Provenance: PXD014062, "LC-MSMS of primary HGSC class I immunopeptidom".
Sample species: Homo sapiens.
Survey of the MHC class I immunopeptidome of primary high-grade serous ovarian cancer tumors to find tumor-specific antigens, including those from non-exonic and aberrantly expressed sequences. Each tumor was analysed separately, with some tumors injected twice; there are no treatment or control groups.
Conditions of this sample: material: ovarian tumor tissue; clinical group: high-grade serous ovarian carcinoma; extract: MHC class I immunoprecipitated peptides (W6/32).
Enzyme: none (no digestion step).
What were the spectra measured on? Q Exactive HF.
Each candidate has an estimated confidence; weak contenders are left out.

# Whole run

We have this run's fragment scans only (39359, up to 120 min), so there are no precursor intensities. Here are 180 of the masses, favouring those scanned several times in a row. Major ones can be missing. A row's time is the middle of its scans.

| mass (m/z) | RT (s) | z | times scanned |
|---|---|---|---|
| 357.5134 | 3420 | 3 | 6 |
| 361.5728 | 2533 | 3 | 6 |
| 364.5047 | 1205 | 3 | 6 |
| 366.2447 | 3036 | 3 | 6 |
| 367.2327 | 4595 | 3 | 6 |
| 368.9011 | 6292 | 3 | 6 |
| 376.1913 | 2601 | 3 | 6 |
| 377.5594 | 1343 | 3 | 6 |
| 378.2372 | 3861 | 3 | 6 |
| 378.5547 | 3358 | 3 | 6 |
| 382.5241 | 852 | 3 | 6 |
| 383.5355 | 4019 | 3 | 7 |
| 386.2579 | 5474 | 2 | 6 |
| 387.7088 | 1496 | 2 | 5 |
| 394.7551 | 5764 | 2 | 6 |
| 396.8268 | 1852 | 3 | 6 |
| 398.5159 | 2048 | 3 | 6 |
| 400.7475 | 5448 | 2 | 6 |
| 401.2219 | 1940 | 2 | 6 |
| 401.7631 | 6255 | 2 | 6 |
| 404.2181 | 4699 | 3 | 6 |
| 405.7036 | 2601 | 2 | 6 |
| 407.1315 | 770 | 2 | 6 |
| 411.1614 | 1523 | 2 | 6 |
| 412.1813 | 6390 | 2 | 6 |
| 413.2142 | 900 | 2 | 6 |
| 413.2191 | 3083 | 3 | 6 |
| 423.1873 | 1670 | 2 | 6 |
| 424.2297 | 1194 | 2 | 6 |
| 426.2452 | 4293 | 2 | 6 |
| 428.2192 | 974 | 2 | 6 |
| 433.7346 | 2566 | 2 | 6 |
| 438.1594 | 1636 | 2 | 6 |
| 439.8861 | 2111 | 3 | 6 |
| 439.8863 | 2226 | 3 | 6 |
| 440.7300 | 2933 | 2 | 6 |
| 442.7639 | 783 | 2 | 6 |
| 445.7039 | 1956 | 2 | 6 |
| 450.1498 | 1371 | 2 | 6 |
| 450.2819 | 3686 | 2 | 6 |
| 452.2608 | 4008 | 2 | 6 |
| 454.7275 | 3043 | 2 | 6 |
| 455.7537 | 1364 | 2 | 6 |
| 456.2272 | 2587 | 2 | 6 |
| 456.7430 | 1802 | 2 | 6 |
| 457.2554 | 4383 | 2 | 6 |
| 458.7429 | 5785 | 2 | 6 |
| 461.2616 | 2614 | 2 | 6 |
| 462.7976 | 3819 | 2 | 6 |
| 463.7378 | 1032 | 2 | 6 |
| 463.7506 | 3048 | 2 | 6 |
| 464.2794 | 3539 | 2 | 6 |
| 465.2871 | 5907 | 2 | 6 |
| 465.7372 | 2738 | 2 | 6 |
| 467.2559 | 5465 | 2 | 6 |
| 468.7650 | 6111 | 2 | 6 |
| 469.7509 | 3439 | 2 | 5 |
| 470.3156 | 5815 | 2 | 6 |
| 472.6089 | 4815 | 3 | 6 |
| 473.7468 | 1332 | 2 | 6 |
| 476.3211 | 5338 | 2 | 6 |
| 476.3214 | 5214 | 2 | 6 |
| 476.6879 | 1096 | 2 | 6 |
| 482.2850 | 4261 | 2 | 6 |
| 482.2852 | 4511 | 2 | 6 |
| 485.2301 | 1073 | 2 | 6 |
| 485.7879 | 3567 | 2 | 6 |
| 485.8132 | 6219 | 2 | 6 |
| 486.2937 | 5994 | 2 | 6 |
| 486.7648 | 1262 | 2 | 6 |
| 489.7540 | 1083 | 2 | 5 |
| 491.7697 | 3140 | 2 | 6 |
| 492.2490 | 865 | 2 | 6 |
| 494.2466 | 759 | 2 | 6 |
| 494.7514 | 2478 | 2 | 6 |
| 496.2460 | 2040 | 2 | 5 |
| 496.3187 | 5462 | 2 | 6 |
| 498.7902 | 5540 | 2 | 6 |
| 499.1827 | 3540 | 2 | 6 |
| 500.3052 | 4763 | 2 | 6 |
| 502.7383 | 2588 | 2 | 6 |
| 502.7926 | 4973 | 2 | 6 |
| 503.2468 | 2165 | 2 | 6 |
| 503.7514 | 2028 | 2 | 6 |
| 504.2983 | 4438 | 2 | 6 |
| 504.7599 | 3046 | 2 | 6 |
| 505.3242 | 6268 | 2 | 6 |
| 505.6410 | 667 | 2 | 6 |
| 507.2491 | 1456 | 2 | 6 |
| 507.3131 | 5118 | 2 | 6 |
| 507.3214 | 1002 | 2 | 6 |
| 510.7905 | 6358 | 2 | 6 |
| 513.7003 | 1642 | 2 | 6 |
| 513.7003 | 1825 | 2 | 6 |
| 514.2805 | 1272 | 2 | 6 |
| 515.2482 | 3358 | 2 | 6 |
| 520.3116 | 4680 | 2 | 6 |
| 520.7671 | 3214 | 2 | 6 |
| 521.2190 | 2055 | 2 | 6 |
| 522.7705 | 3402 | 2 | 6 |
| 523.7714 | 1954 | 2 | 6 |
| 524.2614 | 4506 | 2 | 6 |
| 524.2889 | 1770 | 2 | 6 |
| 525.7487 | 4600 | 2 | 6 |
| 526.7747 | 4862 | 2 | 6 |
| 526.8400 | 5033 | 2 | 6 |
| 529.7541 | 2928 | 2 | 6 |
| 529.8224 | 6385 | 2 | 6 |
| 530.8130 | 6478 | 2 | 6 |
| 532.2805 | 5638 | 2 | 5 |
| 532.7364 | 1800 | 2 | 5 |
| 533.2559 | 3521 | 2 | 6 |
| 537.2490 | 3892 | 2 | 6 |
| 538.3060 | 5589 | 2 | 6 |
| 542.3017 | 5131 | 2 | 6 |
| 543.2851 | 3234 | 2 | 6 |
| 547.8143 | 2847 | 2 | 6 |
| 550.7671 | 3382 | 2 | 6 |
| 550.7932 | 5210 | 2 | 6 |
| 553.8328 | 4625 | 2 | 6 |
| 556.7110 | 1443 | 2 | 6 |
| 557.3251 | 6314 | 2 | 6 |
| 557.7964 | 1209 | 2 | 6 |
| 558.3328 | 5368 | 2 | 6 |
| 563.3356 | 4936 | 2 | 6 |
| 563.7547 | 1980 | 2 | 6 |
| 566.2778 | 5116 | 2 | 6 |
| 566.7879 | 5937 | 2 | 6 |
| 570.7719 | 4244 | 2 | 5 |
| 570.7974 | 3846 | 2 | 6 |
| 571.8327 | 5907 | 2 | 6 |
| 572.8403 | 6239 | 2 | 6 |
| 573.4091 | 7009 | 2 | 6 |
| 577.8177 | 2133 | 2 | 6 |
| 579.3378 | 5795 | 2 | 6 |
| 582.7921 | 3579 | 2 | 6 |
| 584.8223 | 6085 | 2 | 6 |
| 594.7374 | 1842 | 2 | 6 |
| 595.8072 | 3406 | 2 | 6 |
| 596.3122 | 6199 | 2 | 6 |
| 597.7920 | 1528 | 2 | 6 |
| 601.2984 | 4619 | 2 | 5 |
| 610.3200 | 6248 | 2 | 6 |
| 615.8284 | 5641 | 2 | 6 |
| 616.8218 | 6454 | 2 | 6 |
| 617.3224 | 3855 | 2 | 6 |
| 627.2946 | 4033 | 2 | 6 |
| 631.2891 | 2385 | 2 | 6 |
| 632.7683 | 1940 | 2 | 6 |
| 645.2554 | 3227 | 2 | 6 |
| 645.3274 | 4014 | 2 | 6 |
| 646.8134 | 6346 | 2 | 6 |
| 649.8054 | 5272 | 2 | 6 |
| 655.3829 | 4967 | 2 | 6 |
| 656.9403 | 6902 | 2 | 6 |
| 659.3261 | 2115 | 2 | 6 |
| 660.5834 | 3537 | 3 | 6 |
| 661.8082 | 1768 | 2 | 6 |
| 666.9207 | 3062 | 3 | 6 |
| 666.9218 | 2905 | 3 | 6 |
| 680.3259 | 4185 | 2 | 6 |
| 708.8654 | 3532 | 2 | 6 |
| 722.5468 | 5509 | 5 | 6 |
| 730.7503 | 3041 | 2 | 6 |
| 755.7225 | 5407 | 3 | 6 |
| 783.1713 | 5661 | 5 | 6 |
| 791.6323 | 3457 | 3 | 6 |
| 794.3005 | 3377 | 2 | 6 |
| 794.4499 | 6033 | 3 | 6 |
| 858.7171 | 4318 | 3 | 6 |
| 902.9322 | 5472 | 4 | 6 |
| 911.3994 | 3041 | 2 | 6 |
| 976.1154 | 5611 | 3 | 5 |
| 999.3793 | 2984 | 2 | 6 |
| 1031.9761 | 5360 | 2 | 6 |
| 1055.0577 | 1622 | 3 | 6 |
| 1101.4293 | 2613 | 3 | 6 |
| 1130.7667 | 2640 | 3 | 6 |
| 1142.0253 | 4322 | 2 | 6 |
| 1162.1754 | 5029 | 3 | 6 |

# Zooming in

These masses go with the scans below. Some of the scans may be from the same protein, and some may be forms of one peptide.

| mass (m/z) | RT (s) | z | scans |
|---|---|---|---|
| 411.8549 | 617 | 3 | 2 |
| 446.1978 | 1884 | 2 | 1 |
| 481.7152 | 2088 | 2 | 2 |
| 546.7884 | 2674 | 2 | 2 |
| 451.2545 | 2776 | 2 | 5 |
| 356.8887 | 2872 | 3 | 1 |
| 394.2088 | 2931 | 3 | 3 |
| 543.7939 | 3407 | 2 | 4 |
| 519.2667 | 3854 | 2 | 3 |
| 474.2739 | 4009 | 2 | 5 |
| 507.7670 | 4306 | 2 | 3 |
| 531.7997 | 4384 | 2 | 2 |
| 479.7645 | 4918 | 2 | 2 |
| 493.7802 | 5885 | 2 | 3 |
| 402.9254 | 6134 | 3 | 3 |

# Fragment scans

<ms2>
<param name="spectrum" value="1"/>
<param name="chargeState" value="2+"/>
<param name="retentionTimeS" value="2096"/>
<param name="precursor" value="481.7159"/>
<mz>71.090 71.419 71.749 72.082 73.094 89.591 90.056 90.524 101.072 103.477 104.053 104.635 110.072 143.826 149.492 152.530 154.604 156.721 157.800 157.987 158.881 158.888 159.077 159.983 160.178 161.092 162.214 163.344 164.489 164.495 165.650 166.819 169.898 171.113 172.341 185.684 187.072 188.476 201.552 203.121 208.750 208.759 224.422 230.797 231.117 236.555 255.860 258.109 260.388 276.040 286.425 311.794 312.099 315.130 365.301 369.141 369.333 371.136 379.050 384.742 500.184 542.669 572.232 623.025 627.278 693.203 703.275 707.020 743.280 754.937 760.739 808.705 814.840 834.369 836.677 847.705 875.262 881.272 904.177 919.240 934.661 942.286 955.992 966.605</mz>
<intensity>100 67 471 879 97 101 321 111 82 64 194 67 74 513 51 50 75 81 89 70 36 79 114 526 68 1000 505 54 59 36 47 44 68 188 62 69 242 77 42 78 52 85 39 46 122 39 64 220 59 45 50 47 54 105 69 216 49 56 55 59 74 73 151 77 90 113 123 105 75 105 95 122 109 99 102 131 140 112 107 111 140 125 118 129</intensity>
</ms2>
Interpreted peaks: 90.056 (y1 +A), 161.092 (y2 +A), 187.072 (b2 +GE), 315.130 (b3 +Q), 572.232 (b6 +EGA), 703.275 (b7 +M), 159.077 (a2), 258.109 (int EGA), 72.082 (imm(V)), 101.072 (imm(Q)), 104.053 (imm(M))
Proposed peptide: GEQEGAMVAA
Certainty: very high
Protein: Heterogeneous nuclear ribonucleoprotein D0 (HNRNPD, Q14103)

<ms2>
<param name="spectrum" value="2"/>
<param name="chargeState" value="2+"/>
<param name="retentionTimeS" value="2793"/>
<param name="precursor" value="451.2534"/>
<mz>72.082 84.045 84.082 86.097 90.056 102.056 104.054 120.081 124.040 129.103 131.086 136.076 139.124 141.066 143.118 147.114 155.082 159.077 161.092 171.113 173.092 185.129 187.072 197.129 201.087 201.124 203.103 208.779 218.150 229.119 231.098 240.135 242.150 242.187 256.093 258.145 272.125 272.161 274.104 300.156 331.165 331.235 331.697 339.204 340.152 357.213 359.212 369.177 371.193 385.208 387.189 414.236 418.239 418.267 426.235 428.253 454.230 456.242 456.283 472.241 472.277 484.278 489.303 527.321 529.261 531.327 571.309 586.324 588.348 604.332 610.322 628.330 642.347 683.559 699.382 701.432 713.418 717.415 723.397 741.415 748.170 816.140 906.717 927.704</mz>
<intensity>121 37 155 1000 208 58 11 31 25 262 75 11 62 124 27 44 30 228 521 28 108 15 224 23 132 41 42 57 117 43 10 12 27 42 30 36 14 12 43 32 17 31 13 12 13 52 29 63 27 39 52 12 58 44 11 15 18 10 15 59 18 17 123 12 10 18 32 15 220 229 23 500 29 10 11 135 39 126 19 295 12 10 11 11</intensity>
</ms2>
Interpreted peaks: 90.056 (y1 +A), 161.092 (y2 +A), 258.145 (b2 +KE), 357.213 (b3 +V), 472.241 (b4 +D), 571.309 (b5 +V), 628.330 (b6 +G), 741.415 (b7 +L), 240.135 (b2-H2O), 339.204 (b3-H2O), 454.230 (b4-H2O), 610.322 (b6-H2O), 713.418 (a7), 143.118 (int GL-CO), 171.113 (int GL), 185.129 (int LA), 201.124 (int EV-CO), 229.119 (int EV), 242.150 (int GLA), 272.125 (int DVG), 371.193 (int VDVG), 385.208 (int DVGL), 72.082 (imm(V)), 84.045 (imm(E-H2O)), 84.082 (imm(K-NH3)), 86.097 (imm(L/I)), 102.056 (imm(E))
Proposed peptide: KEVDVGLAA
Certainty: very high
Protein: Delta(3,5)-Delta(2,4)-dienoyl-CoA isomerase, mitochondrial (ECH1, Q13011)
Probably co-isolated: GEIDASLKA, 2+, precursor 452.24. Ions: 187.072 (b2), 218.150 (y2), 300.156 (b3), 331.235 (y3), 418.267 (y4), 489.303 (y5), 604.332 (y6), 717.415 (y7)

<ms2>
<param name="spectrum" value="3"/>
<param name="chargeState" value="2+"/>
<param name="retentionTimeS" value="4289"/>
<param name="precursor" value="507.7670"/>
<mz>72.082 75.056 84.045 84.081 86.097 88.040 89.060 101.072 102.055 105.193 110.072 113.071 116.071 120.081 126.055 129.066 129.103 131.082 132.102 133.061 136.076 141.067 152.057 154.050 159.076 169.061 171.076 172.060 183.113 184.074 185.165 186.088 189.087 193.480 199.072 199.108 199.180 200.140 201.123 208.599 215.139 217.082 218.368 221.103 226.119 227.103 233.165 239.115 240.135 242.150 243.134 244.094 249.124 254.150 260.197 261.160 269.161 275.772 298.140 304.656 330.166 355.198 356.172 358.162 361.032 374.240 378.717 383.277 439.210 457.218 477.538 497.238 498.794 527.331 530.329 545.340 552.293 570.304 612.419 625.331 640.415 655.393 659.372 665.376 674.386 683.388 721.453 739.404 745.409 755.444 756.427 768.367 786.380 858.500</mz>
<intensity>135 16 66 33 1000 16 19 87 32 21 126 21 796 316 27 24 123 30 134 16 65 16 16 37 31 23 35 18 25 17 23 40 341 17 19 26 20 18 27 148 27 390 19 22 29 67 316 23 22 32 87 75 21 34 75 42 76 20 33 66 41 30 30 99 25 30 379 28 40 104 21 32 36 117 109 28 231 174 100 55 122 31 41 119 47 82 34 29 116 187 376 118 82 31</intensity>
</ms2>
Interpreted peaks: -
Proposed peptide: not identified

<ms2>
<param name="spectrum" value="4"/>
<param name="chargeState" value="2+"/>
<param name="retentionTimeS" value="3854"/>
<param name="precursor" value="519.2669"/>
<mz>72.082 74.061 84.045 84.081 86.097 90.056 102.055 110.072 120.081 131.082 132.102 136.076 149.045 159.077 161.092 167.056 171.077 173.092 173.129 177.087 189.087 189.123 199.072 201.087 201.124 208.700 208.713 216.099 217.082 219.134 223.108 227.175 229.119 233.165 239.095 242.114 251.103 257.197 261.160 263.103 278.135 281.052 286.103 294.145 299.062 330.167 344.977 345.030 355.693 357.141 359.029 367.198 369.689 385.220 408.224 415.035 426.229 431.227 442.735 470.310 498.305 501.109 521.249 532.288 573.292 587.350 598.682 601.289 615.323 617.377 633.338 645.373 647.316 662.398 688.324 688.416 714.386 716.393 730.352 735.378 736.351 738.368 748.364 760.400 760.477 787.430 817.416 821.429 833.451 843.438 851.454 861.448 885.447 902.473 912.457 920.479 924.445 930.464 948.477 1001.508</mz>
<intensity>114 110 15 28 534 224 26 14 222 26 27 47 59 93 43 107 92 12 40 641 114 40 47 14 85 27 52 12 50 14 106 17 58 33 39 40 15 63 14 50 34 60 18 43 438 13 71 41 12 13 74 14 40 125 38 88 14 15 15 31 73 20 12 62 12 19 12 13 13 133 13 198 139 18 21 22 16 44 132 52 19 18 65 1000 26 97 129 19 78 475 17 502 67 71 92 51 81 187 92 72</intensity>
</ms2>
Interpreted peaks: 90.056 (y1 +A), 177.087 (y2 +S), 278.135 (y3 +T), 924.445 (y8), 229.119 (b2 +ID), 385.220 (b3 +R), 498.305 (b4 +L), 645.373 (b5 +F), 760.400 (b6 +D), 861.448 (b7 +T), 431.227 (b7²⁺), 948.477 (b8 +S), 159.077 (y2-H2O), 843.438 (b7-H2O), 930.464 (b8-H2O), 201.124 (a2), 470.310 (a4), 617.377 (a5), 833.451 (a7), 920.479 (a8), 161.092 (int TS-CO), 171.077 (int TS-H2O), 189.087 (int TS), 199.072 (int DT-H2O), 217.082 (int DT), 233.165 (int LF-CO), 261.160 (int LF), 263.103 (int FD), 532.288 (int DRLF), 74.061 (imm(T)), 86.097 (imm(L/I)), 120.081 (imm(F))
Proposed peptide: IDRLFDTSA
Certainty: very high
Protein: Exocyst complex component 7 (EXOC7, Q9UPT5)

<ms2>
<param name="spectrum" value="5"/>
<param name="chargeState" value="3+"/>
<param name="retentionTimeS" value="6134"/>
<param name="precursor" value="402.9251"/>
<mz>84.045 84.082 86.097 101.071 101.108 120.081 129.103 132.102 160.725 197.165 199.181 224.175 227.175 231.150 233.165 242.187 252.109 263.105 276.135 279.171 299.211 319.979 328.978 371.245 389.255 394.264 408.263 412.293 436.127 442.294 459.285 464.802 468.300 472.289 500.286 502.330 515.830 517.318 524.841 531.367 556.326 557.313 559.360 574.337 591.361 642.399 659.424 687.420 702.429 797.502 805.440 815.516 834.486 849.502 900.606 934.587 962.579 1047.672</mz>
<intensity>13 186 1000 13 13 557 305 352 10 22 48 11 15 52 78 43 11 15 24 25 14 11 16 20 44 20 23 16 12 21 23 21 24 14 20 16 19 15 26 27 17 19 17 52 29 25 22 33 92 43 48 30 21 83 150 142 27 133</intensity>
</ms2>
Interpreted peaks: 132.102 (y1 +I), 279.171 (y2 +F), 242.187 (b2 +KL), 389.255 (b3 +F), 517.318 (b4 +Q), 574.337 (b5 +G), 702.429 (b6 +K), 815.516 (b7 +I), 408.263 (b7²⁺), 464.802 (b8²⁺ +L), 224.175 (b2-H2O), 371.245 (b3-H2O), 500.286 (b4-NH3), 556.326 (b5-H2O), 557.313 (b5-NH3), 797.502 (b7-H2O), 101.108 (a1), 199.181 (int IL-CO), 227.175 (int IL), 276.135 (int FQ), 299.211 (int GKI), 412.293 (int GKIL), 84.045 (imm(Q-NH3)), 84.082 (imm(K-NH3)), 86.097 (imm(L/I)), 101.071 (imm(Q)), 120.081 (imm(F))
Proposed peptide: KLFQGKILFI
Certainty: very high
Protein: Endoplasmic reticulum resident protein 27 (ERP27, Q96DN0)

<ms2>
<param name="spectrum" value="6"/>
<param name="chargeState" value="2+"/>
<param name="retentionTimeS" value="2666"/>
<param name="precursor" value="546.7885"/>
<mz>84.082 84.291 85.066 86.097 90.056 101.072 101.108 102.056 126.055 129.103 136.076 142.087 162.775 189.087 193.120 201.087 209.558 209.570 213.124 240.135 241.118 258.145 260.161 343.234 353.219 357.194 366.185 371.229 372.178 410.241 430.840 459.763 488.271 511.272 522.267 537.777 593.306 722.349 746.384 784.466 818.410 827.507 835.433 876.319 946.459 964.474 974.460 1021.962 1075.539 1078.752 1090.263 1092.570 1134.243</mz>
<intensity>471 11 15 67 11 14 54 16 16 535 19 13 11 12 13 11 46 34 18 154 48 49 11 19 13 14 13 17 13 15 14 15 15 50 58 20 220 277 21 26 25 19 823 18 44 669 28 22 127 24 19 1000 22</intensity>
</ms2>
Interpreted peaks: 90.056 (y1 +A), 522.267 (y4 +FRE), 593.306 (y5 +A), 722.349 (y6 +E), 835.433 (y7 +L), 964.474 (y8 +E), 258.145 (b2 +KE), 371.229 (b3 +L), 201.087 (y2-H2O), 818.410 (y7-NH3), 946.459 (y8-H2O), 240.135 (b2-H2O), 241.118 (b2-NH3), 353.219 (b3-H2O), 101.108 (a1), 343.234 (a3), 1092.570 (precursor), 372.178 (int ELE), 84.082 (imm(K-NH3)), 86.097 (imm(L/I)), 102.056 (imm(E))
Proposed peptide: KELEAFREA
Certainty: very high
Protein: Insulin-like growth factor 2 (IGF2, P01344)

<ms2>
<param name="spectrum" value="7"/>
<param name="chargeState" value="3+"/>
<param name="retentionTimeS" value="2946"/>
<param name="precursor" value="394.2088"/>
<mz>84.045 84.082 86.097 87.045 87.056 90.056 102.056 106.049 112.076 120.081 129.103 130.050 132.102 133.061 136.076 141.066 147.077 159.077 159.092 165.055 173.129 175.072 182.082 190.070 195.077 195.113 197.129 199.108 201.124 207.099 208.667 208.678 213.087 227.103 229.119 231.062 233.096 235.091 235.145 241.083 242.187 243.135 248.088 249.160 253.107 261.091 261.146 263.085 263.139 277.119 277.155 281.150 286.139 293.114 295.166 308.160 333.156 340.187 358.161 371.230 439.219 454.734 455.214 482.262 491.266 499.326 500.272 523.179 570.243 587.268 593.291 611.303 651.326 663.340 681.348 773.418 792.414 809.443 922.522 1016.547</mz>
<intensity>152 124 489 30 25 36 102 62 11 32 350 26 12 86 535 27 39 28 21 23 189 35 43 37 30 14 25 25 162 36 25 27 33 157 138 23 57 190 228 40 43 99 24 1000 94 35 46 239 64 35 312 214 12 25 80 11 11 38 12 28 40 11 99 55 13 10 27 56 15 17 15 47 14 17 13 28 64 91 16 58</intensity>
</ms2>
Interpreted peaks: 182.082 (y1 +Y), 439.219 (y3 +KE), 681.348 (y5 +EL), 809.443 (y6 +K), 922.522 (y7 +L), 500.272 (b4), 293.114 (y2-H2O), 663.340 (y5-H2O), 792.414 (y6-NH3), 241.083 (b2-H2O), 482.262 (b4-H2O), 611.303 (b5-H2O), 491.266 (b8-H2O²⁺), 102.056 (a1), 371.230 (int ELK), 499.326 (int KELK), 84.045 (imm(E-H2O)), 84.082 (imm(K-NH3)), 86.097 (imm(L/I)), 136.076 (imm(Y))
Proposed peptide: EELKELKEY
Certainty: very high
Protein: PSME3-interacting protein (PSME3IP1, Q9GZU8)

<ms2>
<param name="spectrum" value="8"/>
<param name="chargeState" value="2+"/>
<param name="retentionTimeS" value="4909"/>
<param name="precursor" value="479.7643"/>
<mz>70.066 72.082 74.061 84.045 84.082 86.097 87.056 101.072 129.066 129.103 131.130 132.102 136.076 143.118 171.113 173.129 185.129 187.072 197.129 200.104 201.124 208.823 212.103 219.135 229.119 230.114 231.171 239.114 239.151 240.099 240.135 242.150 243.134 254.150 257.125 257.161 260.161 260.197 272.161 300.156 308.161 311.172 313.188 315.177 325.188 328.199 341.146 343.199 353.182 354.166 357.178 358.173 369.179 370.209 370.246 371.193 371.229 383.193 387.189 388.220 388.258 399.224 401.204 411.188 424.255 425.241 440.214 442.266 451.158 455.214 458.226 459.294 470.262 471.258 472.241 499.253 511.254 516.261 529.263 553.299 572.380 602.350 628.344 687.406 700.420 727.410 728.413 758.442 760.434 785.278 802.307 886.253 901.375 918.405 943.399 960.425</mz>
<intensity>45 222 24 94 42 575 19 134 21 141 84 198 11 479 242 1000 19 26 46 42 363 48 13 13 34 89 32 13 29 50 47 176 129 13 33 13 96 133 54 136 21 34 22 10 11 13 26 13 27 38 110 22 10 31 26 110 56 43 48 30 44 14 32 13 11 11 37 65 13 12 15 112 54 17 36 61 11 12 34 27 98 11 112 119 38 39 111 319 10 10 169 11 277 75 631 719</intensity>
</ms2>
Interpreted peaks: 132.102 (y1 +L), 260.161 (y2 +Q), 388.220 (y3 +Q), 602.350 (y5 +IT), 171.113 (b2 +GL), 242.150 (b3 +A), 357.178 (b4 +D), 470.262 (b5 +I), 243.134 (y2-NH3), 370.209 (y3-H2O), 371.193 (y3-NH3), 471.258 (y4-H2O), 472.241 (y4-NH3), 553.299 (b6-H2O), 143.118 (a2), 442.266 (a5), 300.156 (int LAD), 325.188 (int ITQ-H2O), 343.199 (int ITQ), 358.173 (int TQQ), 401.204 (int ADIT), 458.226 (int DITQ), 74.061 (imm(T)), 84.045 (imm(Q-NH3)), 86.097 (imm(L/I)), 101.072 (imm(Q))
Proposed peptide: GLADITQQL
Certainty: very high
Protein: Cyclin-dependent kinase 12 (CDK12, Q9NYV4)

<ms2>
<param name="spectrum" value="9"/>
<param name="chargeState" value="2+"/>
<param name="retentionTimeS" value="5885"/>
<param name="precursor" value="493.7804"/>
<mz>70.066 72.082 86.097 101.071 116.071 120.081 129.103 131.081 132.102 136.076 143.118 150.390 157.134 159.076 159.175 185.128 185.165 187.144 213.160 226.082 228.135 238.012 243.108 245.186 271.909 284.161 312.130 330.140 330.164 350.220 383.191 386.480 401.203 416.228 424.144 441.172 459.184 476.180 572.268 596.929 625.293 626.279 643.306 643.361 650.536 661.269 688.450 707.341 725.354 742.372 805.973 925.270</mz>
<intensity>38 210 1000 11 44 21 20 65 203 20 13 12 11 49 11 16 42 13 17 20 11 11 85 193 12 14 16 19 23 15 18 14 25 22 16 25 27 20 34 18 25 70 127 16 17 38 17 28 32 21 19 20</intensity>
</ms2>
Interpreted peaks: 132.102 (y1 +L), 245.186 (y2 +L), 243.108 (b2 +NQ), 330.140 (b3 +S), 459.184 (b4 +E), 572.268 (b5 +L), 643.306 (b6 +A), 742.372 (b7 +V), 226.082 (b2-NH3), 312.130 (b3-H2O), 441.172 (b4-H2O), 625.293 (b6-H2O), 626.279 (b6-NH3), 725.354 (b7-NH3), 157.134 (int LA-CO), 185.128 (int LA), 185.165 (int VL-CO), 213.160 (int VL), 330.164 (int SEL), 401.203 (int SELA), 72.082 (imm(V)), 86.097 (imm(L/I)), 101.071 (imm(Q))
Proposed peptide: NQSELAVLL
Certainty: very high
Protein: Cyclin-dependent kinase 12 (CDK12, Q9NYV4)

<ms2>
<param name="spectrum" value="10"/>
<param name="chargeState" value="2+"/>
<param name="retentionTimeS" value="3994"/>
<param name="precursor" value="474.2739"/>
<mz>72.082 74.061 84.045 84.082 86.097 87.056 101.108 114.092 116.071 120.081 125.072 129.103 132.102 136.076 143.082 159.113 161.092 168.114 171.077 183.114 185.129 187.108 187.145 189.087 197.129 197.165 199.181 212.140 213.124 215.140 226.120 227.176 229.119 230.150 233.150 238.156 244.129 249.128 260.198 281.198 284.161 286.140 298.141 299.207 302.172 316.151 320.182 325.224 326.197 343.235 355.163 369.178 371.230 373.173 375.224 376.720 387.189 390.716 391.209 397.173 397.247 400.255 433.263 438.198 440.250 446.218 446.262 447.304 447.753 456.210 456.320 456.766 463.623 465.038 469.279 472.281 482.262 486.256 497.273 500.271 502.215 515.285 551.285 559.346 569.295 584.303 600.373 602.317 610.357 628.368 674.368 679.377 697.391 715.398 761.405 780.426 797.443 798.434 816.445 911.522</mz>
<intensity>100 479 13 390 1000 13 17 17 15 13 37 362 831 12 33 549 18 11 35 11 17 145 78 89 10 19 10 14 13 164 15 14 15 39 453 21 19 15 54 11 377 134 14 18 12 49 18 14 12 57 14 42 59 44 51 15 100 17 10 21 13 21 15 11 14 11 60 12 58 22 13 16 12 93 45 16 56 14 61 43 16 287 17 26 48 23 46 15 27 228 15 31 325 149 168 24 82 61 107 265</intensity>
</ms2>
Interpreted peaks: 132.102 (y1 +L), 233.150 (y2 +T), 320.182 (y3 +S), 433.263 (y4 +L), 230.150 (b2 +KT), 343.235 (b3 +I), 400.255 (b4 +G), 515.285 (b5 +D), 628.368 (b6 +L), 715.398 (b7 +S), 816.445 (b8 +T), 114.092 (y1-H2O), 215.140 (y2-H2O), 302.172 (y3-H2O), 212.140 (b2-H2O), 213.124 (b2-NH3), 325.224 (b3-H2O), 497.273 (b5-H2O), 610.357 (b6-H2O), 697.391 (b7-H2O), 798.434 (b8-H2O), 101.108 (a1), 600.373 (a6), 161.092 (int ST-CO), 171.077 (int ST-H2O), 189.087 (int ST), 229.119 (int DL), 286.140 (int IGD), 298.141 (int DLS-H2O), 316.151 (int DLS), 373.173 (int GDLS), 387.189 (int TIGD), 74.061 (imm(T)), 84.082 (imm(K-NH3)), 86.097 (imm(L/I))
Proposed peptide: KTIGDLSTL
Certainty: very high
Protein: Telomere-associated protein RIF1 (RIF1, Q5UIP0)

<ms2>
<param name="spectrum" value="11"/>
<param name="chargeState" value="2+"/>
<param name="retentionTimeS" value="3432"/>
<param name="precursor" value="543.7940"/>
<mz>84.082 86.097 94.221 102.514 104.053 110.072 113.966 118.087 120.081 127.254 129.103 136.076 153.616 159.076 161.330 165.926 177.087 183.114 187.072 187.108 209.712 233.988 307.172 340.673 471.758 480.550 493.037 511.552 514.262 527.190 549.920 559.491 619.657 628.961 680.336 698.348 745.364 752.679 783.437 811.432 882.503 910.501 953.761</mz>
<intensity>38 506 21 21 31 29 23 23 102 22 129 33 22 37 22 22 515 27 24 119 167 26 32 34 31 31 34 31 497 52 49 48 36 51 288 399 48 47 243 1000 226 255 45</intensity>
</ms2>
Interpreted peaks: 177.087 (y2 +SA), 514.262 (b4), 698.348 (b6 +PS), 811.432 (b7 +L), 910.501 (b8 +V), 159.076 (y2-H2O), 680.336 (b6-H2O), 340.673 (b6-H2O²⁺), 783.437 (a7), 882.503 (a8), 187.108 (int VS), 86.097 (imm(L/I))
Proposed peptide: RELDPSLVSA
Certainty: high
Protein: Telomere-associated protein RIF1 (RIF1, Q5UIP0)

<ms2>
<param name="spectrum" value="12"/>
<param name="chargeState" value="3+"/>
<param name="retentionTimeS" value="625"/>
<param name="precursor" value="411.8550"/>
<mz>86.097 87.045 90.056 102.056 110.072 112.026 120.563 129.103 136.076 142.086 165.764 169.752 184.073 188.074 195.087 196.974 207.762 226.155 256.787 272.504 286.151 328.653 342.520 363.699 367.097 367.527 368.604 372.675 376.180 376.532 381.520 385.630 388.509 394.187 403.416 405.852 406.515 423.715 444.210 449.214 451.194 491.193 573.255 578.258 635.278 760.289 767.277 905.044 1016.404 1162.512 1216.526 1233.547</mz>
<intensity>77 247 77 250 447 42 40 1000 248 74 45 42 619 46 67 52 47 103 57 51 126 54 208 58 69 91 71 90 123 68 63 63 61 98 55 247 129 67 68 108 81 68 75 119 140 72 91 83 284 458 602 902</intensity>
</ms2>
Interpreted peaks: 90.056 (y1 +A), 328.653 (y6²⁺), 286.151 (b2 +RE), 449.214 (b3 +Y), 578.258 (b4 +E), 635.278 (b5 +G), 451.194 (b7²⁺ +HE), 1016.404 (b8 +D), 444.210 (y4-H2O), 405.852 (precursor-H2O³⁺), 1233.547 (precursor), 102.056 (imm(E)), 110.072 (imm(H)), 136.076 (imm(Y))
Proposed peptide: REYEGHEDKA
Certainty: very high
Protein: Angiomotin-like protein 1 (AMOTL1, Q8IY63)

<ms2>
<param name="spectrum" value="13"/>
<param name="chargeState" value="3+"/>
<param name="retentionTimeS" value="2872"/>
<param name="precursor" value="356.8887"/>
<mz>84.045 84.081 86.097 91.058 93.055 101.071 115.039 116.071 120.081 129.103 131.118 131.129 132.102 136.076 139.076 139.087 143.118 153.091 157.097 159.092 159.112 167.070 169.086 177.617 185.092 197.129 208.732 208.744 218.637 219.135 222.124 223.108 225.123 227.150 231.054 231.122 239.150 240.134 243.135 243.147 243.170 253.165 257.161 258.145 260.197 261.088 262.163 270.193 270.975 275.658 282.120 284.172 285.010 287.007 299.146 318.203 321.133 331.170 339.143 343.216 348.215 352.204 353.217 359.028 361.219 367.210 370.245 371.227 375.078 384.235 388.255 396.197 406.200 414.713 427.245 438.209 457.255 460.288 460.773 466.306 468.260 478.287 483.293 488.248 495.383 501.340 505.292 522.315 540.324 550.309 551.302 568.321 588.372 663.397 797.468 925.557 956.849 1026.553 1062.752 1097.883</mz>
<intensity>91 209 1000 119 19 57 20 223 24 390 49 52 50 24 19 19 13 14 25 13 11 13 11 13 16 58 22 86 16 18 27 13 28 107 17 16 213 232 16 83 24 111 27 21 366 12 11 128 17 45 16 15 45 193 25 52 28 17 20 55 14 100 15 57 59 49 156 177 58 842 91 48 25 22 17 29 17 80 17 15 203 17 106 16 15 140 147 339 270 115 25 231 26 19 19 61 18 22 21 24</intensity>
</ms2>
Interpreted peaks: 132.102 (y1 +L), 260.197 (y2 +K), 388.255 (y3 +Q), 501.340 (y4 +I), 588.372 (y5 +S), 343.216 (y6²⁺ +P), 478.287 (y8²⁺ +RN), 270.193 (b2 +LR), 384.235 (b3 +N), 568.321 (b5 +PS), 243.170 (y2-NH3), 370.245 (y3-H2O), 371.227 (y3-NH3), 253.165 (b2-NH3), 367.210 (b3-NH3), 550.309 (b5-H2O), 275.658 (b5-H2O²⁺), 663.397 (b6-H2O), 460.773 (b8-NH3²⁺), 540.324 (a5), 157.097 (int PS-CO), 185.092 (int PS), 257.161 (int QK), 84.045 (imm(Q-NH3)), 84.081 (imm(K-NH3)), 86.097 (imm(L/I)), 101.071 (imm(Q))
Proposed peptide: LRNPSIQKL
Certainty: very high
Protein: Spondin-1 (SPON1, Q9HCB6)

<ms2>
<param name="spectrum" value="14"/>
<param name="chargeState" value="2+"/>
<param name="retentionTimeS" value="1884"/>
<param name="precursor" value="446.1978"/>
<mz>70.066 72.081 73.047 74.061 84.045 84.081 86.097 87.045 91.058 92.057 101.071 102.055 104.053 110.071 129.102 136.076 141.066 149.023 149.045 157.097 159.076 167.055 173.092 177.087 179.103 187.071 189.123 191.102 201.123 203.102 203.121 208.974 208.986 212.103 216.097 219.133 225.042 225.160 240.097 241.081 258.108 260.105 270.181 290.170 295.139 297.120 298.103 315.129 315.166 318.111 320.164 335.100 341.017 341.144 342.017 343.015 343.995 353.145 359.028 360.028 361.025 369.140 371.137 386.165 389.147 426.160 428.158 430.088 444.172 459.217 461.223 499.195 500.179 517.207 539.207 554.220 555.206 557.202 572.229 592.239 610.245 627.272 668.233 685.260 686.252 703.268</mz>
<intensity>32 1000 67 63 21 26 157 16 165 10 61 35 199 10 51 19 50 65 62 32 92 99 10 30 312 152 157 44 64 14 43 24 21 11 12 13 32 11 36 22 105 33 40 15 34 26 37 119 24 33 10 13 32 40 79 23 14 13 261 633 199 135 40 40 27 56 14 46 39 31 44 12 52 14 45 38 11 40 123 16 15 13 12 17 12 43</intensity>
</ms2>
Compared with scan 1, the neutral mass is about 71.04 Da lighter. Recurring here: that scan's b2, b3, b6 and b7.
Interpreted peaks: 189.123 (y2 +VA), 320.164 (y3 +M), 187.071 (b2 +GE), 315.129 (b3 +Q), 444.172 (b4 +E), 572.229 (b6 +GA), 703.268 (b7 +M), 297.120 (b3-H2O), 298.103 (b3-NH3), 426.160 (b4-H2O), 554.220 (b6-H2O), 555.206 (b6-NH3), 685.260 (b7-H2O), 159.076 (a2), 240.097 (int EGA-H2O), 258.108 (int EGA), 260.105 (int GAM), 386.165 (int QEGA), 389.147 (int EGAM), 72.081 (imm(V)), 84.045 (imm(E-H2O)), 101.071 (imm(Q)), 102.055 (imm(E)), 104.053 (imm(M))
Proposed peptide: GEQEGAMVA
Certainty: very high
Protein: Heterogeneous nuclear ribonucleoprotein D0 (HNRNPD, Q14103)

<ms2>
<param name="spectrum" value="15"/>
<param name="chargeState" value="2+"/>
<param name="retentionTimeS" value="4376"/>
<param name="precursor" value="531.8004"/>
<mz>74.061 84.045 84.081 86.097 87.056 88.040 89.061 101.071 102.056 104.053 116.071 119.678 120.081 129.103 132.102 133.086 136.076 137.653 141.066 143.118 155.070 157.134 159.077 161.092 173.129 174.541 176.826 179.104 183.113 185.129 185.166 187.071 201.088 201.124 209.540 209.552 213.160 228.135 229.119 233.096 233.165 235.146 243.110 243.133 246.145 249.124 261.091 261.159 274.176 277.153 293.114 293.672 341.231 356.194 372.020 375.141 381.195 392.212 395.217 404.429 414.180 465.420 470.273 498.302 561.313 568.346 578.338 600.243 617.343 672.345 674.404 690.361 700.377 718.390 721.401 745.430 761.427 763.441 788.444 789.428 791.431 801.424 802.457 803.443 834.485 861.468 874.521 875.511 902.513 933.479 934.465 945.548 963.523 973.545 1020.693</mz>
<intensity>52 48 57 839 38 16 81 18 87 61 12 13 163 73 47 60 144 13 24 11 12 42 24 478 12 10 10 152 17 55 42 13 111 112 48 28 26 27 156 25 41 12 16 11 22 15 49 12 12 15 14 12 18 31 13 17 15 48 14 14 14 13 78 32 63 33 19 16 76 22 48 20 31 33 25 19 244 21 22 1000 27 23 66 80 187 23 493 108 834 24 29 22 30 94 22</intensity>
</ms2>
Interpreted peaks: 161.092 (y2 +AA), 274.176 (y3 +L), 721.401 (y7), 834.485 (y8 +I), 963.523 (y9 +E), 229.119 (b2 +VE), 498.302 (b4 +IR), 789.428 (b7 +SGF), 395.217 (b7²⁺), 902.513 (b8 +L), 973.545 (b9 +A), 201.124 (a2), 761.427 (a7), 874.521 (a8), 945.548 (a9), 157.134 (int LA-CO), 185.129 (int LA), 233.165 (int FL-CO), 243.133 (int EI), 261.159 (int FL), 84.045 (imm(E-H2O)), 86.097 (imm(L/I)), 102.056 (imm(E)), 120.081 (imm(F))
Proposed peptide: VEIRSGFLAA
Certainty: very high
Protein: Nucleolar protein 6 (NOL6, Q9H6R4)
Probably co-isolated: RIAEFTTNL, 2+, precursor 532.79. Ions: 132.102 (y1), 246.145 (y2), 341.231 (b3), 470.273 (b4), 617.343 (b5), 718.390 (b6), 933.479 (b8)

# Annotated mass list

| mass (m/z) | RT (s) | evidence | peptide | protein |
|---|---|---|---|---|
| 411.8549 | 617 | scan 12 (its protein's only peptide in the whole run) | REYEGHEDKA | AMOTL1 (rests on one peptide) |
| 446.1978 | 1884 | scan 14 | GEQEGAMVA | HNRNPD |
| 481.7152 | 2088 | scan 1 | GEQEGAMVAA | HNRNPD |
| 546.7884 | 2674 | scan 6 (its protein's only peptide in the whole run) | KELEAFREA | IGF2 (rests on one peptide) |
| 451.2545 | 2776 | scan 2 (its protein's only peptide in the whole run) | KEVDVGLAA | ECH1 (rests on one peptide) |
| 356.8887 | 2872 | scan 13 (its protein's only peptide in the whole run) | LRNPSIQKL | SPON1 (rests on one peptide) |
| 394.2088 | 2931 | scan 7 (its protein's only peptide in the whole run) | EELKELKEY | PSME3IP1 (rests on one peptide) |
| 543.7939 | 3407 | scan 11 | RELDPSLVSA | RIF1 |
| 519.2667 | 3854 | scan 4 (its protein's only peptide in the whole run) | IDRLFDTSA | EXOC7 (rests on one peptide) |
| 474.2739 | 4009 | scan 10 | KTIGDLSTL | RIF1 |
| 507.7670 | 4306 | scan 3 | unknown | - |
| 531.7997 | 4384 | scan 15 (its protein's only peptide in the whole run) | VEIRSGFLAA | NOL6 (rests on one peptide) |
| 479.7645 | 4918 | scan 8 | GLADITQQL | CDK12 |
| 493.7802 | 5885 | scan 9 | NQSELAVLL | CDK12 |
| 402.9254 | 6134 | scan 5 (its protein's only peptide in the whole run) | KLFQGKILFI | ERP27 (rests on one peptide) |

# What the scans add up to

- Scans 1 and 14: 2 peptides of Heterogeneous nuclear ribonucleoprotein D0 (HNRNPD, Q14103). These scans cover residues 24-33 of its 355 residues.
- Scans 8 and 9: 2 peptides of Cyclin-dependent kinase 12 (CDK12, Q9NYV4). These scans cover residues 1103-1120 of its 1490 residues.
- Scans 10 and 11: 2 peptides of Telomere-associated protein RIF1 (RIF1, Q5UIP0). These scans cover residues 2149-2158 and 2328-2336 of its 2472 residues.